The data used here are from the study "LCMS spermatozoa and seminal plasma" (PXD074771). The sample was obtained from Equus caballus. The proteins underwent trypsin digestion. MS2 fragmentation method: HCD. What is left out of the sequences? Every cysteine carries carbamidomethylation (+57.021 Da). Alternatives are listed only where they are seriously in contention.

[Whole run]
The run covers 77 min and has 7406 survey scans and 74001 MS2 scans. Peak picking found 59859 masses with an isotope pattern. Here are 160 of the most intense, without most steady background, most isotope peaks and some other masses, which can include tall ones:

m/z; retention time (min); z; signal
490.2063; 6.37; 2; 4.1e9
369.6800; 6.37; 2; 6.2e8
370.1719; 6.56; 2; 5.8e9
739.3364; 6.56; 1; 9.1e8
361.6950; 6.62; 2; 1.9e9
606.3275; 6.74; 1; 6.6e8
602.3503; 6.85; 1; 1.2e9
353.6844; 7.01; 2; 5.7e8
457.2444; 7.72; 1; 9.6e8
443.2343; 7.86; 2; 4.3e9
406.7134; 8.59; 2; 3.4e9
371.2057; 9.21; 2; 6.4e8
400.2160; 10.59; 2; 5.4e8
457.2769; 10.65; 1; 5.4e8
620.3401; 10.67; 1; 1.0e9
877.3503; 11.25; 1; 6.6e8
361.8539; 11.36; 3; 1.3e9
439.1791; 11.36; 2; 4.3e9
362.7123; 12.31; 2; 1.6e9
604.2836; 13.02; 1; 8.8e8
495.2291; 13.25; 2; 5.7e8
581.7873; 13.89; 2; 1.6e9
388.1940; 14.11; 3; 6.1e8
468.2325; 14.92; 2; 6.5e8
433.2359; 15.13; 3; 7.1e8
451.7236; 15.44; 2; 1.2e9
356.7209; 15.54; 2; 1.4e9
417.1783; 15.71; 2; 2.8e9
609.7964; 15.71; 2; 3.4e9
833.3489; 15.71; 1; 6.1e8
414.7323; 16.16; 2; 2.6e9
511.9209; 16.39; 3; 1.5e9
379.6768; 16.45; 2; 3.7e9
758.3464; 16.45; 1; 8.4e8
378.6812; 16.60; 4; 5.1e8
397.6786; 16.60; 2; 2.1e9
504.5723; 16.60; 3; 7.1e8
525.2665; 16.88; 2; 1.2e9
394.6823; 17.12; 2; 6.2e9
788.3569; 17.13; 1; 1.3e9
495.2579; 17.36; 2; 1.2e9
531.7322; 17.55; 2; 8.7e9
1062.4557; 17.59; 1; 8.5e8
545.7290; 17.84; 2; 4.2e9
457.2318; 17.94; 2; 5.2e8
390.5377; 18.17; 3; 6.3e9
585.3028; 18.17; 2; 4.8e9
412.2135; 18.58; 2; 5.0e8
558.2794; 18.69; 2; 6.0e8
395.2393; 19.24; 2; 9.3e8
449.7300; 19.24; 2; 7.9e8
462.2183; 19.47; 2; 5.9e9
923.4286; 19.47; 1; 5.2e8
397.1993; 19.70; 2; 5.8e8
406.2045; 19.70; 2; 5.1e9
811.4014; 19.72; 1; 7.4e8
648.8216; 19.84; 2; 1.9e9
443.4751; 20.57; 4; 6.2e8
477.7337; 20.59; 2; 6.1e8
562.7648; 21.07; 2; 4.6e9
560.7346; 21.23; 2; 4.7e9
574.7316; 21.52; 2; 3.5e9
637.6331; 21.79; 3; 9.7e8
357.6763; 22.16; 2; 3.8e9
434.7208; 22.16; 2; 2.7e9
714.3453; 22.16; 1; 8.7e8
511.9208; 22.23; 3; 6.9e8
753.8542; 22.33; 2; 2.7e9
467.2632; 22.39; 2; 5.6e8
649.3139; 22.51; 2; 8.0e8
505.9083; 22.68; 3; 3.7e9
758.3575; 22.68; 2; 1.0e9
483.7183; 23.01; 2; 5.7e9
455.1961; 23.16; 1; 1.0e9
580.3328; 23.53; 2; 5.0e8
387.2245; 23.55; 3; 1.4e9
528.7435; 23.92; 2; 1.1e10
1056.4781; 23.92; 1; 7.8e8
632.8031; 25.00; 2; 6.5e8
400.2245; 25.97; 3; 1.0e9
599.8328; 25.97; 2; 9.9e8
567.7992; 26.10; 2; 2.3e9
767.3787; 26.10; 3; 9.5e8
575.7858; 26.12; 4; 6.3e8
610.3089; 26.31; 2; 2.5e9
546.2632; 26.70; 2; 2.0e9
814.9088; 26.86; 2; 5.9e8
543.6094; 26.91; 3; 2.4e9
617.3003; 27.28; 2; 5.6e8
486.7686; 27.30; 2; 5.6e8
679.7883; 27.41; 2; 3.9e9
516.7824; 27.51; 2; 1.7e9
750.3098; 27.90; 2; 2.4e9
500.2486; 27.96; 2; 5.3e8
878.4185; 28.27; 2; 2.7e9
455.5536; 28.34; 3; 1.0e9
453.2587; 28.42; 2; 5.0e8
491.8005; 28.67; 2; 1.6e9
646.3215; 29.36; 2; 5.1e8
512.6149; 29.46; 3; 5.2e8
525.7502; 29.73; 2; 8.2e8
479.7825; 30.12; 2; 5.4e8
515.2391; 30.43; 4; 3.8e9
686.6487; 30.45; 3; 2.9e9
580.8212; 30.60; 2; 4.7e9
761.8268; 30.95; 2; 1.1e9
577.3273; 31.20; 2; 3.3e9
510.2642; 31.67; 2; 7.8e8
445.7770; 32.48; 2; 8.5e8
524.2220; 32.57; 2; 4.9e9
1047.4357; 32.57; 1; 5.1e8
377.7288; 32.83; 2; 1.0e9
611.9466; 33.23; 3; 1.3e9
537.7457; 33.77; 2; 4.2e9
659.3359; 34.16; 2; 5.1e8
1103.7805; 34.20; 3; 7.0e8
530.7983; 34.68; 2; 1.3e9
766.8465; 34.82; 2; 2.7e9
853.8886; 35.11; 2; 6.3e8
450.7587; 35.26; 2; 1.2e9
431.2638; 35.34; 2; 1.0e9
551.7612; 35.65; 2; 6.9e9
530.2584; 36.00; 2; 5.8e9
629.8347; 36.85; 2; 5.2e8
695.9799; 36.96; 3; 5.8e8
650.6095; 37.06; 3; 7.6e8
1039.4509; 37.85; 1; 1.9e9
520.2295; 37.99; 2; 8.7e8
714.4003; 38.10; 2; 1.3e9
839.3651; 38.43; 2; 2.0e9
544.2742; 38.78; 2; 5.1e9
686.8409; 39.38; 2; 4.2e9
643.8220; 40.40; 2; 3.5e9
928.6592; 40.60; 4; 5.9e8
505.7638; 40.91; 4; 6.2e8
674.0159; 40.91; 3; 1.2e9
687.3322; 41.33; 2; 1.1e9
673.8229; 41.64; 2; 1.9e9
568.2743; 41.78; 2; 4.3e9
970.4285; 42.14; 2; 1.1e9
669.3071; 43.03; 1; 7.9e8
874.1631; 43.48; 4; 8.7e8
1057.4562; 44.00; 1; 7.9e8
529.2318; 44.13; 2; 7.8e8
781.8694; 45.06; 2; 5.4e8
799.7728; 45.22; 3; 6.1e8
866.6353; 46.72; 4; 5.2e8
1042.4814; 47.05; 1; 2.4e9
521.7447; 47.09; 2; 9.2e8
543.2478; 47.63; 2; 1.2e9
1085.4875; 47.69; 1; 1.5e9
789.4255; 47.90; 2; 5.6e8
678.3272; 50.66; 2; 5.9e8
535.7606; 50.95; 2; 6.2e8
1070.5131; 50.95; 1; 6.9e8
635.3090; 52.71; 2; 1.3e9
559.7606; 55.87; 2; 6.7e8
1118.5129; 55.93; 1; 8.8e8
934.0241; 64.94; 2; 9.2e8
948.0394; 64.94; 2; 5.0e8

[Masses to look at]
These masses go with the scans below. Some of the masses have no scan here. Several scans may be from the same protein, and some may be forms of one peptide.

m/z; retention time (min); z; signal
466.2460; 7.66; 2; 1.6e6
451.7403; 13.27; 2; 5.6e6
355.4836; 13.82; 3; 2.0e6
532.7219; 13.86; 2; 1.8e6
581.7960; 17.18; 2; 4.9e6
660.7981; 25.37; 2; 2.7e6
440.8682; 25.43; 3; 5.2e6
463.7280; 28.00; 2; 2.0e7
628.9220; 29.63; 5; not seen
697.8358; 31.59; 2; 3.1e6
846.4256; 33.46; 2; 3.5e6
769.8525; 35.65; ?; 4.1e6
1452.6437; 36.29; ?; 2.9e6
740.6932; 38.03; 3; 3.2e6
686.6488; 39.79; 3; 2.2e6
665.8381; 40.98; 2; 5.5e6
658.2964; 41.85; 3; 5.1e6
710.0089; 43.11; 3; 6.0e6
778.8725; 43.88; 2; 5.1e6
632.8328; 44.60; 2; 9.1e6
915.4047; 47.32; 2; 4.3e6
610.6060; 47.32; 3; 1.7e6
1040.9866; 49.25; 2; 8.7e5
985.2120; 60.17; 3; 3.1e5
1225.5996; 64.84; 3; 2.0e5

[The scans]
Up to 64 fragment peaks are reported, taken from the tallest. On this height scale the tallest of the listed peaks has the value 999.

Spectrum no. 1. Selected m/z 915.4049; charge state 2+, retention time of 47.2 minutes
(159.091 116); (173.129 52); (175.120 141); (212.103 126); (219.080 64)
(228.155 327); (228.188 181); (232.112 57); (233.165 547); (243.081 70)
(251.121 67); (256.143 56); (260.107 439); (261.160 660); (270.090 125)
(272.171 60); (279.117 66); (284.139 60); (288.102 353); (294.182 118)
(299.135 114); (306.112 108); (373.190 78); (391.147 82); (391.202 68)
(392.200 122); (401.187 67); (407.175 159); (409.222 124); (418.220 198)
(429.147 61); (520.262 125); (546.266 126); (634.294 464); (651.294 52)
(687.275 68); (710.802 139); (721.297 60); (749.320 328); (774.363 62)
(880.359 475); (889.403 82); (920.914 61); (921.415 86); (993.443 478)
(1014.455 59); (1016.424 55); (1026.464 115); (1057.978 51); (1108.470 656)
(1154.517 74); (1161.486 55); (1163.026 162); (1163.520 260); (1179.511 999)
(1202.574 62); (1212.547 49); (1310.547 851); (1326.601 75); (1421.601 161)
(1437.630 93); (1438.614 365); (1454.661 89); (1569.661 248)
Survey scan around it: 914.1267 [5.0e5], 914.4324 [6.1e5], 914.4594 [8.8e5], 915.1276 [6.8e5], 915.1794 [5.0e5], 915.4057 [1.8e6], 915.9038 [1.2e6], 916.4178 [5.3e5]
Peak labels:
y1: 175.12
y3: 418.22
y5: 634.29
y6: 749.32
y7: 880.36
y8: 993.44
y9: 1108.47
y10: 1179.51
y11: 1310.55
y12: 1438.61
y13: 1569.66
b2: 261.16
b3: 392.20
b4: 520.26
b5: 651.29
y3-NH3: 401.19
y10-H2O: 1161.49
y12-NH3: 1421.60
y12-H2O²⁺: 710.80
a2: 233.17
int(MQ-CO): 232.11
int(FM-CO): 251.12
int(MQ): 260.11
int(FM): 279.12
int(MQM): 391.15
int(FMQ): 407.18
W immonium: 159.09
Proposed peptide: LFMQMADLMDSEGWR [confident, 99%]

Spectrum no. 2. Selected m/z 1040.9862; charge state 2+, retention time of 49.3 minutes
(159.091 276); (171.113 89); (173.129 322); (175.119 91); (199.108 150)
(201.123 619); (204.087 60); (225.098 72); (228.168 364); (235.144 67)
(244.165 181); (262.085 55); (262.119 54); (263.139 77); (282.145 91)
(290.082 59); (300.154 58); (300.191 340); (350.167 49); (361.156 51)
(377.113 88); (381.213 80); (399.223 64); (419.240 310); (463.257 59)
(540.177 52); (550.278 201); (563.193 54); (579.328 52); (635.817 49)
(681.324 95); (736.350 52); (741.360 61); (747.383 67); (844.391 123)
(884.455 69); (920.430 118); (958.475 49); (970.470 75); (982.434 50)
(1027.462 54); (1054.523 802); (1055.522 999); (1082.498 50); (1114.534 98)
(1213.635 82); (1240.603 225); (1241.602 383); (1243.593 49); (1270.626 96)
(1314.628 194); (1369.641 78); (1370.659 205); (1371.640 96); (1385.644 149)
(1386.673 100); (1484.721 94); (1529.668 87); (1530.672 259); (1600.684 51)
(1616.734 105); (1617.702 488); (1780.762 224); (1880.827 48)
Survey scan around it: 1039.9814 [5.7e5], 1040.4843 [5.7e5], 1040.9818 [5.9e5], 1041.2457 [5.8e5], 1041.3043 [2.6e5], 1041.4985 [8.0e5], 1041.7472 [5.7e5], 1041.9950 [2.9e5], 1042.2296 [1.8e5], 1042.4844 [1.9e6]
Peak labels:
y1: 175.12
y3: 419.24
y5: 681.32
y6: 844.39
y8: 1054.52
y9: 1240.60
y10: 1369.64
y12: 1616.73
b2: 201.12
b3: 300.19
b4: 463.26
b5: 550.28
b12: 1529.67
a2: 173.13
int(SCE): 377.11
int(YSCE): 540.18
int(SCEW): 563.19
W immonium: 159.09
y8 13C: 1055.52
y9 13C: 1241.60
b12 13C: 1530.67
Proposed peptide: SIVYSCEWPLYMMPFR at M+2 [confident, 99%]

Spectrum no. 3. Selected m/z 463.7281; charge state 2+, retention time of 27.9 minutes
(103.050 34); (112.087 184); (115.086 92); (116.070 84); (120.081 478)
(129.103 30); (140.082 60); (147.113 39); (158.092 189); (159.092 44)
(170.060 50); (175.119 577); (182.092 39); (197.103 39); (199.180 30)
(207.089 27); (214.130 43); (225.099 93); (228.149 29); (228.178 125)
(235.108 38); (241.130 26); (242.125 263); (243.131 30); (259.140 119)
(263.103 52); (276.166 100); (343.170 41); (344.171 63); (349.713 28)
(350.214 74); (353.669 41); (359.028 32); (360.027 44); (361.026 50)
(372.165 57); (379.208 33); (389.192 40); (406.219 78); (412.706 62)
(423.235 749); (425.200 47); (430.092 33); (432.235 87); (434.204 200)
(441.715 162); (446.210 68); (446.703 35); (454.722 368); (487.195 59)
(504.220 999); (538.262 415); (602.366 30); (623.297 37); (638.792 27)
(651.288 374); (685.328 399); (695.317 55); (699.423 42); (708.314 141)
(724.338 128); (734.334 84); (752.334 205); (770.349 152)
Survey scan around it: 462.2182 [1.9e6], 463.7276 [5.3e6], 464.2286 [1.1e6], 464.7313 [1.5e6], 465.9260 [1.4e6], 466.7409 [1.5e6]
Peak labels: -
Proposed peptide: unassigned

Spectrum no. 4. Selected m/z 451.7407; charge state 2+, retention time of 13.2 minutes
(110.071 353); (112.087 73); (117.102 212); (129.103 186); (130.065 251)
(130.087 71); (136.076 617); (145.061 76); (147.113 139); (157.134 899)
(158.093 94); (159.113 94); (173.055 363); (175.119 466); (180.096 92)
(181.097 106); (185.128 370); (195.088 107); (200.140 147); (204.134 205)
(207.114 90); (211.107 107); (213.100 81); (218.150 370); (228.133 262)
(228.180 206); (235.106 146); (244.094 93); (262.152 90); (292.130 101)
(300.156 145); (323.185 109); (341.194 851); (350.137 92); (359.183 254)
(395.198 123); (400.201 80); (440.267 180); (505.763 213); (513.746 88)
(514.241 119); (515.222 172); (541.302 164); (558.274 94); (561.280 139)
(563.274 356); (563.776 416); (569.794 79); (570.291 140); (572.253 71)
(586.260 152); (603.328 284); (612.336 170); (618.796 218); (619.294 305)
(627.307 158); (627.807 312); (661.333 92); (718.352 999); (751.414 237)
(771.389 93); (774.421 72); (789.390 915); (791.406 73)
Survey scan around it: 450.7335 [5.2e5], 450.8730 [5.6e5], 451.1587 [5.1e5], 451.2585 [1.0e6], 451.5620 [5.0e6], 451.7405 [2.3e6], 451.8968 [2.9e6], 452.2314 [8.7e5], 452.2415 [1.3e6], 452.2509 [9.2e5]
Peak labels:
y1: 147.11
y2: 204.13
y3: 341.19
y4: 440.27
y5: 603.33
y6: 718.35
y7: 789.39
y7²⁺: 395.20
b2: 185.13
b3: 300.16
y1-H2O: 129.10
y1-NH3: 130.09
y3-H2O: 323.19
a2: 157.13
int(HG): 195.09
int(ADY): 350.14
int(YVH): 400.20
int(DYVH): 515.22
H immonium: 110.07
Y immonium: 136.08
Proposed peptide: LADYVHGK [confident, 99%]

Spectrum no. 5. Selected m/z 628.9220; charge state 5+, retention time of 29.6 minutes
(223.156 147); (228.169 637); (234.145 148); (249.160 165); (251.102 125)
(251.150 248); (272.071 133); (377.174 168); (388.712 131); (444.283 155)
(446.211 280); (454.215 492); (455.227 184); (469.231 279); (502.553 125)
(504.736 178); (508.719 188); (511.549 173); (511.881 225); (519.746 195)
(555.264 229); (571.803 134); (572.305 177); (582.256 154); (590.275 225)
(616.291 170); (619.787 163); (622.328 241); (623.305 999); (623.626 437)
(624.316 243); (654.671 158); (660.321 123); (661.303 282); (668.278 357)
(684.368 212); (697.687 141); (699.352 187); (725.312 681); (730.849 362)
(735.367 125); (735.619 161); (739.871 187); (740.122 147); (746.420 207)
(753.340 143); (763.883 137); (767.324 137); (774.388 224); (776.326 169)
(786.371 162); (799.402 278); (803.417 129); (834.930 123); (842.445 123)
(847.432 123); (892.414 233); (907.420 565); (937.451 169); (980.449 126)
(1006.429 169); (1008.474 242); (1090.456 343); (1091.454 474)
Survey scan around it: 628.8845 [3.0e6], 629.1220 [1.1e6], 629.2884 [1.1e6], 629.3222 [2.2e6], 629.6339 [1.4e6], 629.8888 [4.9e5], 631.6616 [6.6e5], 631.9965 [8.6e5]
Peak labels:
y5: 616.29
y6: 753.34
y6²⁺: 377.17
y8: 907.42
y8²⁺: 454.22
y9: 1008.47
y9²⁺: 504.74
y11²⁺: 619.79
y18³⁺: 654.67
y19³⁺: 697.69
b6: 661.30
b7: 774.39
b8: 937.45
b8²⁺: 469.23
b23³⁺: 842.45
b12-H2O²⁺: 660.32
Proposed peptide: ALSDHHIYLEGTLLKPNMVTPGHACTHK [fairly confident, 90%]

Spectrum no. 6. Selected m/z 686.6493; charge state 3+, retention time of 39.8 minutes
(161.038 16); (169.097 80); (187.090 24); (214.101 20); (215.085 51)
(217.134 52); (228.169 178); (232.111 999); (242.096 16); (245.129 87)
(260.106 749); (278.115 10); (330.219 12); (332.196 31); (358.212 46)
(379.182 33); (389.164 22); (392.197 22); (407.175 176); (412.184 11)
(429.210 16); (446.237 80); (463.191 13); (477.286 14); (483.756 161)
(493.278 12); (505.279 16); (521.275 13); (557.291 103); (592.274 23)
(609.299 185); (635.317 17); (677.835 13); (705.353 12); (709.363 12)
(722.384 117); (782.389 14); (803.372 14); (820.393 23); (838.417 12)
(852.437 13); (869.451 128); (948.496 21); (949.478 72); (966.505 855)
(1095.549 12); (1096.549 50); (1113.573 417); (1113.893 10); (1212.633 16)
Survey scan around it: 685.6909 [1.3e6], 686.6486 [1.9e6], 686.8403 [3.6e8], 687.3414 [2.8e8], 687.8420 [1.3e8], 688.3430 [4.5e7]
Peak labels:
y3: 332.20
y4: 446.24
y6: 722.38
y13²⁺: 705.35
b2: 245.13
y4-NH3: 429.21
a2: 217.13
Proposed peptide: MIQ(deam)M(ox)AGEIADGMAYLNANK [tentative, 50%]; MIQMAGEIADGM(ox)AYLNANK at M+1 [doubtful, 5%]

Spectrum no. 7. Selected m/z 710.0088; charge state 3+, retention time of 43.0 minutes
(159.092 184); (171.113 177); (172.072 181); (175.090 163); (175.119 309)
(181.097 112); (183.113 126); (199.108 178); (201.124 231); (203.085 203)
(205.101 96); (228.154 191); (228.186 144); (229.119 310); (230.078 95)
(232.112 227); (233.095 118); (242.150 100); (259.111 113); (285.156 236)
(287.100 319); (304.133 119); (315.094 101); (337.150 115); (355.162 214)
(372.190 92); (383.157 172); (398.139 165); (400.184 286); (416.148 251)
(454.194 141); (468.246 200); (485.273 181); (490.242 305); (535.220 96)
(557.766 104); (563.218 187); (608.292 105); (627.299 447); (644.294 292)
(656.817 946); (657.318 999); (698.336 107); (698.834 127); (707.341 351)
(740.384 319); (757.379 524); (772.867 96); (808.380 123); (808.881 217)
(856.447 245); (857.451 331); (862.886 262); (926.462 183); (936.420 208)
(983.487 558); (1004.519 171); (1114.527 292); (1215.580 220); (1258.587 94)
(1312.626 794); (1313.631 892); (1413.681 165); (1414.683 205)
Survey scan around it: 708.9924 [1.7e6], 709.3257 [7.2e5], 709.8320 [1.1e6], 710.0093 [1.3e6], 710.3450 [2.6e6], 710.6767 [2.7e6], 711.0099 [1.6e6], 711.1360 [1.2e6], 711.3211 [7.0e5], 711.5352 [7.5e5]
Peak labels:
y1: 175.12
y3: 490.24
y4: 627.30
y5: 740.38
y6: 926.46
y7: 983.49
y8: 1114.53
y8²⁺: 557.77
y9: 1215.58
y9²⁺: 608.29
y10: 1312.63
y10²⁺: 656.82
y11: 1413.68
y11²⁺: 707.34
y12²⁺: 772.87
y13²⁺: 808.38
b2: 229.12
b4: 400.18
y11-H2O²⁺: 698.34
y11-NH3²⁺: 698.83
b4-NH3: 383.16
a2: 201.12
a4: 372.19
int(GL): 171.11
int(NG): 172.07
int(AM-CO): 175.09
int(TP-H2O): 181.10
int(TP): 199.11
int(AM): 203.09
int(MT-CO): 205.10
int(DN): 230.08
int(MT): 233.10
int(GLA): 242.15
int(NGL): 285.16
int(DNG): 287.10
int(AMT): 304.13
W immonium: 159.09
y10²⁺ 13C: 657.32
y13²⁺ 13C: 808.88
y10 13C: 1313.63
y11 13C: 1414.68
Proposed peptide: LDNGLAMTPTMGWLHWER [confident, 99%]

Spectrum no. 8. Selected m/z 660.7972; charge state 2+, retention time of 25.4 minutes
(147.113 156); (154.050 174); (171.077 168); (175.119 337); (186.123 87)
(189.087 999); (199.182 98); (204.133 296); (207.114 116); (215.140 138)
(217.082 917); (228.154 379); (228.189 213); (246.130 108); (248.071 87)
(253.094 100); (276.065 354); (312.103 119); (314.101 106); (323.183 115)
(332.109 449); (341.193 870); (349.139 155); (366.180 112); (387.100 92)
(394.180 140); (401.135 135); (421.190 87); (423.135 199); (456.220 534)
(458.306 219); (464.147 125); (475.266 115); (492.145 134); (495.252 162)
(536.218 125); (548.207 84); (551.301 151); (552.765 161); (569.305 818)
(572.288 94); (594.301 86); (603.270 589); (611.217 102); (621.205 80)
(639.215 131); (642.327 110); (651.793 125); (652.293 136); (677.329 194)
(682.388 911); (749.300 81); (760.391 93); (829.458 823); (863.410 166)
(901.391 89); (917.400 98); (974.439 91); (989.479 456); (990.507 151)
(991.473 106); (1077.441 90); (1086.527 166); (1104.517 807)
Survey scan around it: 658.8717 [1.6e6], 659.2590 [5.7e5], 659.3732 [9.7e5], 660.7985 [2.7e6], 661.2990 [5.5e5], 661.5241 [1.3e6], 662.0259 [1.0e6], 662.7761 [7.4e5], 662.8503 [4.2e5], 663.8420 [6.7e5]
Peak labels:
y1: 147.11
y2: 204.13
y3: 341.19
y4: 456.22
y5: 569.31
y6: 682.39
y7: 829.46
y8: 989.48
y8²⁺: 495.25
y9: 1104.52
y9²⁺: 552.77
b2: 217.08
b3: 332.11
b4: 492.15
b5: 639.22
y2-H2O: 186.12
y3-H2O: 323.18
y5-H2O: 551.30
b3-H2O: 314.10
b5-H2O: 621.21
a2: 189.09
a4: 464.15
a5: 611.22
parent-H2O²⁺: 651.79
parent-NH3²⁺: 652.29
int(DC-CO): 248.07
int(DH): 253.09
int(DC): 276.07
int(LDH): 366.18
int(CFI): 421.19
int(DCF): 423.14
int(DCFI): 536.22
Proposed peptide: SEDCFILDHGK [confident, 99%]

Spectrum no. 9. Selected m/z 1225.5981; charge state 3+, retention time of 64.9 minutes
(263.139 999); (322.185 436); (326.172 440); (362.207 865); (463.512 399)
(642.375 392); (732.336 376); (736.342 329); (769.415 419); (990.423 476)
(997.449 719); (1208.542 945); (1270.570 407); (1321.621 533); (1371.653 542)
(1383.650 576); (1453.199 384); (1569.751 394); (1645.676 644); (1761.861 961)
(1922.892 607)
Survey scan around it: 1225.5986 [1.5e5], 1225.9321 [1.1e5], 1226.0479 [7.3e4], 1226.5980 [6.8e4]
Peak labels:
y2: 322.19
y8: 990.42
y10: 1208.54
y11: 1321.62
y15: 1761.86
b2: 263.14
b3: 362.21
b6: 769.42
int(PLD): 326.17
Proposed peptide: YVVLFFYPLDFTFVCPTEIIAFSEHAEDFR at M+2 [fairly confident, 90%]

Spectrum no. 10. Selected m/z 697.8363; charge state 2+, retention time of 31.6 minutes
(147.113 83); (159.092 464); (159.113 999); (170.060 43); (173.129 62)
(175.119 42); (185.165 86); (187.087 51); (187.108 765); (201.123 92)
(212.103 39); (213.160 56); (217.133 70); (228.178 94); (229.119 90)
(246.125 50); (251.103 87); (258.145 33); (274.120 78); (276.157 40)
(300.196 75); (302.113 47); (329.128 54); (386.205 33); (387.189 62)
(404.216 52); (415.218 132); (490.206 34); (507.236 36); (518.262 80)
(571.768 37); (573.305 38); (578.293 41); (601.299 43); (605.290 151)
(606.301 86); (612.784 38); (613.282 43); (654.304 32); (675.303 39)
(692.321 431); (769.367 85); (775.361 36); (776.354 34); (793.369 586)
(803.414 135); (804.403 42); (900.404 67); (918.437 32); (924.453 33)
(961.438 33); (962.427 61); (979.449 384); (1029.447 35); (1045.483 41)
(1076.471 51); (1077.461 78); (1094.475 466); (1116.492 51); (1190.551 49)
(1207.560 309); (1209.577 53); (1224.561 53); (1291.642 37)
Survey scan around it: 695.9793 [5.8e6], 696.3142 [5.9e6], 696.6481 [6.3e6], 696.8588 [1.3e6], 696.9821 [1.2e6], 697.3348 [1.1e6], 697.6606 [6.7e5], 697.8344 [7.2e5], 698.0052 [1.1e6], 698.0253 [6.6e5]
Peak labels:
y1: 147.11
y2: 276.16
y3: 404.22
y4: 518.26
y5: 605.29
y6: 692.32
y7: 793.37
y8: 979.45
y9: 1094.48
y10: 1207.56
b2: 187.11
b4: 415.22
b5: 601.30
y2-H2O: 258.15
y3-H2O: 386.21
y3-NH3: 387.19
y7-H2O: 775.36
y8-H2O: 961.44
y8-NH3: 962.43
y9-H2O: 1076.47
a2: 159.11
a5: 573.31
int(VL-CO): 185.17
int(LD-CO): 201.12
int(VL): 213.16
int(LD): 229.12
int(DW-CO): 274.12
int(DW): 302.11
W immonium: 159.09
Proposed peptide: SVLDWTSSNQEK at M+1 [confident, 99%]

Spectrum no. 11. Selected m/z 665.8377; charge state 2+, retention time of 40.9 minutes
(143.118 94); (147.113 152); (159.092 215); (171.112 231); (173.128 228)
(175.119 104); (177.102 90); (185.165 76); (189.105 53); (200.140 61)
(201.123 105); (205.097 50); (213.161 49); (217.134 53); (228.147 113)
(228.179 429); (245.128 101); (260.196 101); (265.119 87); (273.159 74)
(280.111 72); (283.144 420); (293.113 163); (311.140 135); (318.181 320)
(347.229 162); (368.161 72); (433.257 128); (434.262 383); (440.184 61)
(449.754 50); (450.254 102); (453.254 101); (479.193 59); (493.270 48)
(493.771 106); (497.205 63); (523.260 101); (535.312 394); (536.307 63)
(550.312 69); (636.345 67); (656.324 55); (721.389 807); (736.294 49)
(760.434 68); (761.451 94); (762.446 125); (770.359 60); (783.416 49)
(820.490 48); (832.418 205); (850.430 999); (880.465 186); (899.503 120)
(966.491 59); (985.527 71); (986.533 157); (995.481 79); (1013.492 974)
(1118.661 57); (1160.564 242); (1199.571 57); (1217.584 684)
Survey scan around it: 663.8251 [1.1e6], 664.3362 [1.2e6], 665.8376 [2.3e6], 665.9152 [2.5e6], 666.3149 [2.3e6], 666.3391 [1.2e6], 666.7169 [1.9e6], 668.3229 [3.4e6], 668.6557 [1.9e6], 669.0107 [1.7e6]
Peak labels:
y1: 147.11
y2: 260.20
y3: 347.23
y4: 434.26
y5: 535.31
y6: 721.39
y7: 850.43
y8: 1013.49
y9: 1160.56
y10: 1217.58
b2: 171.11
b3: 318.18
y7-H2O: 832.42
y8-H2O: 995.48
y10-H2O: 1199.57
a2: 143.12
int(SL-CO): 173.13
int(GF-CO): 177.10
int(SL): 201.12
int(GF): 205.10
int(YE-CO): 265.12
int(FY-CO): 283.14
int(YE): 293.11
int(FY): 311.14
int(GFY): 368.16
int(FYE): 440.18
int(YEW): 479.19
int(GFYE): 497.21
W immonium: 159.09
Proposed peptide: LGFYEWTSSLK [confident, 99%]

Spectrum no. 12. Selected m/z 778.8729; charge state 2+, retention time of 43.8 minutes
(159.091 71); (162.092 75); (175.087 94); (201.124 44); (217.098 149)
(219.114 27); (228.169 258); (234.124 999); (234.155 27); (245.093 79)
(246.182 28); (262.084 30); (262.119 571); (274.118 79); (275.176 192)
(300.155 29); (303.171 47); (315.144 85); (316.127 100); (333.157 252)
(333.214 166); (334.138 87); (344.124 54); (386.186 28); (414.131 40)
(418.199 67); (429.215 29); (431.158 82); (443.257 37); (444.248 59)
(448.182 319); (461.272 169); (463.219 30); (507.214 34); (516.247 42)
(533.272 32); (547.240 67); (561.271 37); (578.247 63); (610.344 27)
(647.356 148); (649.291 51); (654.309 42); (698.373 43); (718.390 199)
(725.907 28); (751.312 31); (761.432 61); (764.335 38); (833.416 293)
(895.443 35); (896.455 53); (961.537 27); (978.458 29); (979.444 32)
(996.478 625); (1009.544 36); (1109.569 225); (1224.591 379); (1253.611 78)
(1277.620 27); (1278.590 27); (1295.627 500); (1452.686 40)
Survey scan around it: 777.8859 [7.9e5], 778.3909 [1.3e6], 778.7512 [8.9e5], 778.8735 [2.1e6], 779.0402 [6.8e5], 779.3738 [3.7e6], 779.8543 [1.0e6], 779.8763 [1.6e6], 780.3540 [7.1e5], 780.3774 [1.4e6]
Peak labels:
y2: 246.18
y3: 333.21
y4: 461.27
y5: 647.36
y6: 718.39
y7: 833.42
y8: 996.48
y9: 1109.57
y10: 1224.59
y11: 1295.63
b2: 262.12
b3: 333.16
b4: 448.18
b5: 561.27
y4-H2O: 443.26
y4-NH3: 444.25
y11-H2O: 1277.62
b2-NH3: 245.09
b3-H2O: 315.14
b3-NH3: 316.13
b4-NH3: 431.16
a2: 234.12
a5: 533.27
int(FA): 219.11
int(ADI): 300.16
int(FAD): 334.14
int(ADIY): 463.22
W immonium: 159.09
Proposed peptide: NFADIYDAWQSVK [confident, 99%]

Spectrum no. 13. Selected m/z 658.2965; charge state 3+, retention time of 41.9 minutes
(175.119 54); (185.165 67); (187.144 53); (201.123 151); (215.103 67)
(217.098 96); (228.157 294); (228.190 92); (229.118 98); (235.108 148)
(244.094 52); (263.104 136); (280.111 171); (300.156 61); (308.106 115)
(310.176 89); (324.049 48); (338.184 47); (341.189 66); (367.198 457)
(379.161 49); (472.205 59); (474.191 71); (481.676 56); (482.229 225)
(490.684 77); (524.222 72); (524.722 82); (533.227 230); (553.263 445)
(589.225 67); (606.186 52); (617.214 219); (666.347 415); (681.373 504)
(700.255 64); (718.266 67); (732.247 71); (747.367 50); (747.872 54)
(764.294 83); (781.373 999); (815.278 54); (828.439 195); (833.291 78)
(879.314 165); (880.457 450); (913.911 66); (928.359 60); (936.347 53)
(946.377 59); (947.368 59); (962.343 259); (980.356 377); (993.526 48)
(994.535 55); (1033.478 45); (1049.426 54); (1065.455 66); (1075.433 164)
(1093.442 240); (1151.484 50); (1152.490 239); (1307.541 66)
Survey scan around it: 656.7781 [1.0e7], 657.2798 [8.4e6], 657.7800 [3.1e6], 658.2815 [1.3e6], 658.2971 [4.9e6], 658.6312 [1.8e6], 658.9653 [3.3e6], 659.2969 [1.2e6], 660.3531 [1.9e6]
Peak labels:
y2: 310.18
y3: 367.20
y4: 482.23
y5: 553.26
y6: 666.35
y7: 781.37
y9: 993.53
y13²⁺: 747.37
b2: 263.10
b5: 617.21
b7: 879.31
b8: 980.36
b8²⁺: 490.68
b9: 1093.44
b11: 1307.54
b8-H2O: 962.34
b8-H2O²⁺: 481.68
b9-H2O: 1075.43
a2: 235.11
a9: 1065.46
int(DL-CO): 201.12
int(VD): 215.10
int(DL): 229.12
int(ADG): 244.09
int(DLA): 300.16
y13²⁺ 13C: 747.87
y9 13C: 994.54
Proposed peptide: FDGCHFDTLVDLADGYK [confident, 99%]

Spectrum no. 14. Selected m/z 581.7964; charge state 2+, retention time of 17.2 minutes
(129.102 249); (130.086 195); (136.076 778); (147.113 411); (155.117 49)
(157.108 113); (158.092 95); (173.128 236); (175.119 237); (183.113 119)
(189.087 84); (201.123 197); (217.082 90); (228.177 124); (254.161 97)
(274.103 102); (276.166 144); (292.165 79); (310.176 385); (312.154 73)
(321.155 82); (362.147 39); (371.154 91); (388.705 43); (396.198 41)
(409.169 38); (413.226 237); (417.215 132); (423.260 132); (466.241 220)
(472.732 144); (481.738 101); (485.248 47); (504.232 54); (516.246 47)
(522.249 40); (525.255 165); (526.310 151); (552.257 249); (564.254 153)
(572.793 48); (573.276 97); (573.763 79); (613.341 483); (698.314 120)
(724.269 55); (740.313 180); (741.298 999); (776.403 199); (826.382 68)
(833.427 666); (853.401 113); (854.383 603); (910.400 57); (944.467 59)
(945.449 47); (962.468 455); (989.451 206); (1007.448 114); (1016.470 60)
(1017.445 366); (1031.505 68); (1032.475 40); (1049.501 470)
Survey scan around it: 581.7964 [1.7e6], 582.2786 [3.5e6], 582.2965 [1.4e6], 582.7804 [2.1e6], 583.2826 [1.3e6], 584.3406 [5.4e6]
Peak labels:
y1: 175.12
y2: 276.17
y3: 413.23
y4: 526.31
y5: 613.34
y6: 776.40
y6²⁺: 388.71
y7: 833.43
y7²⁺: 417.22
y8: 962.47
y8²⁺: 481.74
y9: 1049.50
y9²⁺: 525.26
b2: 201.12
y1-H2O: 157.11
y1-NH3: 158.09
y3-NH3: 396.20
y8-NH3: 945.45
y8-H2O²⁺: 472.73
y9-NH3: 1032.48
y9-H2O²⁺: 516.25
b2-H2O: 183.11
b3-H2O: 312.15
a2: 173.13
parent-H2O²⁺: 572.79
int(SE-CO): 189.09
int(SE): 217.08
int(SEG): 274.10
Y immonium: 136.08
Proposed peptide: LSEGYSIHTR [confident, 99%]

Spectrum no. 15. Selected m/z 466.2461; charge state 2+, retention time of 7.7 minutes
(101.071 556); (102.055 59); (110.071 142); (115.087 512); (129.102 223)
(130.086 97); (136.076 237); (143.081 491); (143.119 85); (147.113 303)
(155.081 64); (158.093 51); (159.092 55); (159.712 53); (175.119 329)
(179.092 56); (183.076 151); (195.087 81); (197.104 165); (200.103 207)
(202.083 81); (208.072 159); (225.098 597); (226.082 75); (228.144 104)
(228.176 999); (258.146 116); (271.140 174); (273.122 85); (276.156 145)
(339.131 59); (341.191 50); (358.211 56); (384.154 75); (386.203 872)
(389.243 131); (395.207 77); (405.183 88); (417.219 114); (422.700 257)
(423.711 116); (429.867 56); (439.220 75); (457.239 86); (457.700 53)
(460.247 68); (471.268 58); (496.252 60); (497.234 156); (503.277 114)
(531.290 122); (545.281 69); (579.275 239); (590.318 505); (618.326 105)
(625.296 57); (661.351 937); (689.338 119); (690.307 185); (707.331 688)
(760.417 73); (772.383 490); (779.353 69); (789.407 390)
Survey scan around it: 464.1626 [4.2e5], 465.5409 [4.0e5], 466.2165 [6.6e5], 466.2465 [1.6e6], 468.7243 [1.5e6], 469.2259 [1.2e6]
Peak labels:
y1: 147.11
y2: 276.16
y3: 389.24
y4: 503.28
y5: 590.32
y6: 661.35
y7: 789.41
y7²⁺: 395.21
b2: 143.08
b3: 271.14
y1-H2O: 129.10
y1-NH3: 130.09
y2-H2O: 258.15
y7-NH3: 772.38
y7-H2O²⁺: 386.20
a2: 115.09
parent-H2O²⁺: 457.24
int(AQ): 200.10
int(SN): 202.08
int(ASN): 273.12
Q immonium: 101.07
E immonium: 102.06
Proposed peptide: AAQASNLEK [confident, 99%]

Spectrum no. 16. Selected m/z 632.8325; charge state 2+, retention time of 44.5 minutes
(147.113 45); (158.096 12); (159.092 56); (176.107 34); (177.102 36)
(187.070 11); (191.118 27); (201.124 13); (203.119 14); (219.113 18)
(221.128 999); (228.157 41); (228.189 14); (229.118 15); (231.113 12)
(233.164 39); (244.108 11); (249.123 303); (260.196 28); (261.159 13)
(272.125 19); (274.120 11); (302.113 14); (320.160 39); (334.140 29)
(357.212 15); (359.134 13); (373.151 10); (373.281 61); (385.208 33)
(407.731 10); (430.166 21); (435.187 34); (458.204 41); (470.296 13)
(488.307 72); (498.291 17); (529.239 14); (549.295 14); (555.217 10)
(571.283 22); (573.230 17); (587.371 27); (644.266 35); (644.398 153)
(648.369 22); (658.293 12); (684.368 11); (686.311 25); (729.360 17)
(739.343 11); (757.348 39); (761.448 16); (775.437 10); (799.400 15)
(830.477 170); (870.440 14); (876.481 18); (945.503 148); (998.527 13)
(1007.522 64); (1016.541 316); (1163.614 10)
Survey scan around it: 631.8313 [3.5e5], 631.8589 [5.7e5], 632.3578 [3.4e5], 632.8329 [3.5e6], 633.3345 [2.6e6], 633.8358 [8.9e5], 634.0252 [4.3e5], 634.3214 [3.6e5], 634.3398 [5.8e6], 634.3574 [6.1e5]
Peak labels:
y1: 147.11
y2: 260.20
y3: 373.28
y4: 488.31
y5: 587.37
y6: 644.40
y7: 830.48
y8: 945.50
y9: 1016.54
y10: 1163.61
b2: 249.12
b3: 320.16
b4: 435.19
y4-H2O: 470.30
y9-H2O: 998.53
b2-H2O: 231.11
a2: 221.13
int(AD): 187.07
int(FA-CO): 191.12
int(DL-CO): 201.12
int(FA): 219.11
int(DL): 229.12
int(WG): 244.11
int(GVD): 272.13
int(DW-CO): 274.12
int(DW): 302.11
int(FAD): 334.14
int(DWG): 359.13
int(ADW): 373.15
int(GVDL): 385.21
int(DWGV): 458.20
W immonium: 159.09
Proposed peptide: TFADWGVDLLK [confident, 99%]

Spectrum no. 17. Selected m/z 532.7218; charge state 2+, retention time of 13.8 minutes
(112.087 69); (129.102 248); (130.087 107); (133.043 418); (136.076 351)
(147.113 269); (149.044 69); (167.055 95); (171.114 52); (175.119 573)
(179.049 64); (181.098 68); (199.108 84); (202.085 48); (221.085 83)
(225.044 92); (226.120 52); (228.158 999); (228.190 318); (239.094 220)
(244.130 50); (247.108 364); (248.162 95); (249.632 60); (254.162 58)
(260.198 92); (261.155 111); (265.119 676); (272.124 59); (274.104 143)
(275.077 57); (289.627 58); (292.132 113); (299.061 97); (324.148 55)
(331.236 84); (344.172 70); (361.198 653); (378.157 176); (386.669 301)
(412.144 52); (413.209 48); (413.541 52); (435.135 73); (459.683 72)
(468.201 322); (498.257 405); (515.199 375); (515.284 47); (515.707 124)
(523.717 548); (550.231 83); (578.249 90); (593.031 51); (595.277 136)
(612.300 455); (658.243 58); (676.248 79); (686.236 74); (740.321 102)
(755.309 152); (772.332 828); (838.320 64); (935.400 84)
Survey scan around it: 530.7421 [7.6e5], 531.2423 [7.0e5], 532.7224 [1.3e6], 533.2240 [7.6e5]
Peak labels:
y1: 175.12
y2: 361.20
y3: 498.26
y4: 612.30
y5: 772.33
y5²⁺: 386.67
y6: 935.40
y6²⁺: 468.20
y2-NH3: 344.17
y4-NH3: 595.28
y5-NH3: 755.31
y5-NH3²⁺: 378.16
y6-NH3²⁺: 459.68
b3-H2O: 435.14
b5-H2O: 686.24
a2: 265.12
parent-H2O²⁺: 523.72
int(HW): 324.15
R-NH3 immonium: 112.09
C(cam) immonium: 133.04
Y immonium: 136.08
Proposed peptide: EYCNHWR [confident, 99%]

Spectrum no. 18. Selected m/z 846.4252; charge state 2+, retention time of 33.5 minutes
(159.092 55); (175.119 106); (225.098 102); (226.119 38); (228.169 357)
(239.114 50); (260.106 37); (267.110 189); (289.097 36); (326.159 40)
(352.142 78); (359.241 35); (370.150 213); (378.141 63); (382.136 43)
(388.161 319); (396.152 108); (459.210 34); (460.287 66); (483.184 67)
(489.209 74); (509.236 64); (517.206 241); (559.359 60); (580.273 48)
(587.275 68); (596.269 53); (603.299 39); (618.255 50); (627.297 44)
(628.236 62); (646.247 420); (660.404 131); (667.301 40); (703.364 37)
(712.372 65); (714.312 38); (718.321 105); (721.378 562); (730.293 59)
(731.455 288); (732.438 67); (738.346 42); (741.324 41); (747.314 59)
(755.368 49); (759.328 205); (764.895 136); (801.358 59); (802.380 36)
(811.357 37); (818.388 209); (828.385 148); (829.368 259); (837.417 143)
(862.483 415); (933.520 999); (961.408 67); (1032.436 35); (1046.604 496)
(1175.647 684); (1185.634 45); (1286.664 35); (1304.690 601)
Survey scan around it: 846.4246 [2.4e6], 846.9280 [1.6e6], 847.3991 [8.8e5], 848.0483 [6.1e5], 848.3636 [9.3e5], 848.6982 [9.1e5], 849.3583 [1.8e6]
Peak labels:
y1: 175.12
y3: 359.24
y4: 460.29
y5: 559.36
y6: 660.40
y8: 862.48
y9: 933.52
y10: 1046.60
y11: 1175.65
y12: 1304.69
y13²⁺: 721.38
y14²⁺: 764.90
b3: 388.16
b4: 517.21
b5: 646.25
b6: 759.33
b8: 961.41
b9: 1032.44
y13-H2O²⁺: 712.37
b3-H2O: 370.15
b5-H2O: 628.24
b6-H2O: 741.32
a4: 489.21
a5: 618.26
parent-H2O²⁺: 837.42
int(SH): 225.10
int(HE-CO): 239.11
int(HE): 267.11
int(HEE-H2O): 378.14
int(HEE): 396.15
int(SHEE): 483.18
int(HEEI): 509.24
Proposed peptide: YSHEEIAMATVTALR [confident, 99%]

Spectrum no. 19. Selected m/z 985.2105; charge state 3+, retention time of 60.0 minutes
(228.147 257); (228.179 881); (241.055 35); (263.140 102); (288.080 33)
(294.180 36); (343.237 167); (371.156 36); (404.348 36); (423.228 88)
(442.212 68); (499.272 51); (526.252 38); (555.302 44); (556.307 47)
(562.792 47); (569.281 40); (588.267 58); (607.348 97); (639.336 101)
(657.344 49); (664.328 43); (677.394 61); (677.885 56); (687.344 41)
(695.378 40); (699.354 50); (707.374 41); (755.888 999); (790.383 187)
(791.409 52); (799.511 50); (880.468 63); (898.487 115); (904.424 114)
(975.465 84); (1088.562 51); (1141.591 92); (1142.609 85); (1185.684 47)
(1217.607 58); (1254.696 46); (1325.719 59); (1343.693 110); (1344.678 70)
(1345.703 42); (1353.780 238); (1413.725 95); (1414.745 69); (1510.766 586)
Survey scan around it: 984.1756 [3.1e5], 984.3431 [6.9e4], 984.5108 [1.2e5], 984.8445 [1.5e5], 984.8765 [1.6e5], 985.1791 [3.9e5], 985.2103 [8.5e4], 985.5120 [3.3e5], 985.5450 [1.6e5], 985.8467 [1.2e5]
Peak labels:
y3: 343.24
y10: 1185.68
y12: 1353.78
y12²⁺: 677.39
b4: 499.27
b12: 1141.59
b13: 1254.70
b14: 1325.72
Proposed peptide: FHTISLASLGGGLACLPACLITELLPVK at M+2 [fairly confident, 85%]

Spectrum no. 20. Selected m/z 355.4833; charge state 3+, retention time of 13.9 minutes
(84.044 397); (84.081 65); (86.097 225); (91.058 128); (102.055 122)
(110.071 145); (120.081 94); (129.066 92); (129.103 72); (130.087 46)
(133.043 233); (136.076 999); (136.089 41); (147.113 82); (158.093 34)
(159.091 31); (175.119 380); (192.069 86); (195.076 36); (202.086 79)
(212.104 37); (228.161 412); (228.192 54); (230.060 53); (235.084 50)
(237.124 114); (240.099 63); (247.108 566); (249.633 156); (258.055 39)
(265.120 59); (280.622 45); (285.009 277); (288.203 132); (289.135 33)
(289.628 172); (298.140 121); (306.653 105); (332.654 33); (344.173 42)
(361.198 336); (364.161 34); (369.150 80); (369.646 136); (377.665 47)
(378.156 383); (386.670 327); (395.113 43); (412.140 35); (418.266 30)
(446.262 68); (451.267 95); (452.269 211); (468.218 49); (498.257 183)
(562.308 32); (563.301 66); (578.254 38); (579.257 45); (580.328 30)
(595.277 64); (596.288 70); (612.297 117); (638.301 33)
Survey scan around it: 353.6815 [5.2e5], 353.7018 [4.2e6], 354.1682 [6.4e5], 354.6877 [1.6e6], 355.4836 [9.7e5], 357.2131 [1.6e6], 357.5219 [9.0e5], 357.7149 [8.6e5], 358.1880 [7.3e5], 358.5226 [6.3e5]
Same neutral mass as scan 17, in a different charge state and at about the same time. The peaks in common include that scan's y1, y2, y3, y4 and y5²⁺.
Peak labels:
y1: 175.12
y2: 361.20
y3: 498.26
y3²⁺: 249.63
y4: 612.30
y4²⁺: 306.65
y5²⁺: 386.67
y1-NH3: 158.09
y2-NH3: 344.17
y4-NH3: 595.28
y4-NH3²⁺: 298.14
y5-NH3²⁺: 378.16
a1: 102.06
a2: 265.12
int(CNH): 412.14
E-H2O immonium: 84.04
H immonium: 110.07
C(cam) immonium: 133.04
Y immonium: 136.08
W immonium: 159.09
Proposed peptide: EYCNHWR [confident, 99%]

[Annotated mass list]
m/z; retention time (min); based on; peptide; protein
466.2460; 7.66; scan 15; AAQASNLEK; TALDO1
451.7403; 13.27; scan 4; LADYVHGK; GLA
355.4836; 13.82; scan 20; EYCNHWR; GLA
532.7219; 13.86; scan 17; EYCNHWR; GLA
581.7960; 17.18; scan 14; LSEGYSIHTR; PSMB1
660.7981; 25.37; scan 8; SEDCFILDHGK; GSN
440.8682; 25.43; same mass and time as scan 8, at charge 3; SEDCFILDHGK; GSN
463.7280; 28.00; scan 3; not assigned; -
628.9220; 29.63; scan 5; ALSDHHIYLEGTLLKPNMVTPGHACTHK; ALDOA
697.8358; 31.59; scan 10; SVLDWTSSNQEK at M+1; GLA
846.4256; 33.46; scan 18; YSHEEIAMATVTALR; ALDOA
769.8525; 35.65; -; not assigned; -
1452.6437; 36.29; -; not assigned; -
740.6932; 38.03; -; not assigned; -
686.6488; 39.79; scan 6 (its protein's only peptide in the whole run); MIQ(deam)M(ox)AGEIADGMAYLNANK (uncertain); IGF1R, if the peptide is right (rests on one peptide)
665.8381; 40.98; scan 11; LGFYEWTSSLK; GLA
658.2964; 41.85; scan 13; FDGCHFDTLVDLADGYK; GLA
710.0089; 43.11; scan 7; LDNGLAMTPTMGWLHWER; GLA
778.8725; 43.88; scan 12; NFADIYDAWQSVK; GLA
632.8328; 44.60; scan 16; TFADWGVDLLK; GLA
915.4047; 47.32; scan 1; LFMQMADLMDSEGWR; GLA
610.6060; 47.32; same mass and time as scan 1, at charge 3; LFMQMADLMDSEGWR; GLA
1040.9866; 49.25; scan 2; SIVYSCEWPLYMMPFR at M+2; GLA
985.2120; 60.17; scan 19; FHTISLASLGGGLACLPACLITELLPVK at M+2; GLA
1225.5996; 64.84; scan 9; YVVLFFYPLDFTFVCPTEIIAFSEHAEDFR at M+2; PRDX2

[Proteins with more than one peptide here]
- Scans 1, 2, 4, 7, 10, 11, 12, 13, 16, 17, 19 and 20: 11 peptides of Alpha-galactosidase (GLA, A0A9L0SJG7). These scans cover residues 36-53, 72-86, 124-131, 162-189, 201-216, 280-311, 423-450 and 453-463 of its 480 residues.
- Scans 5 and 18: 2 peptides of Fructose-bisphosphate aldolase (ALDOA, A0A3Q2L254). These scans cover residues 260-302 of its 408 residues.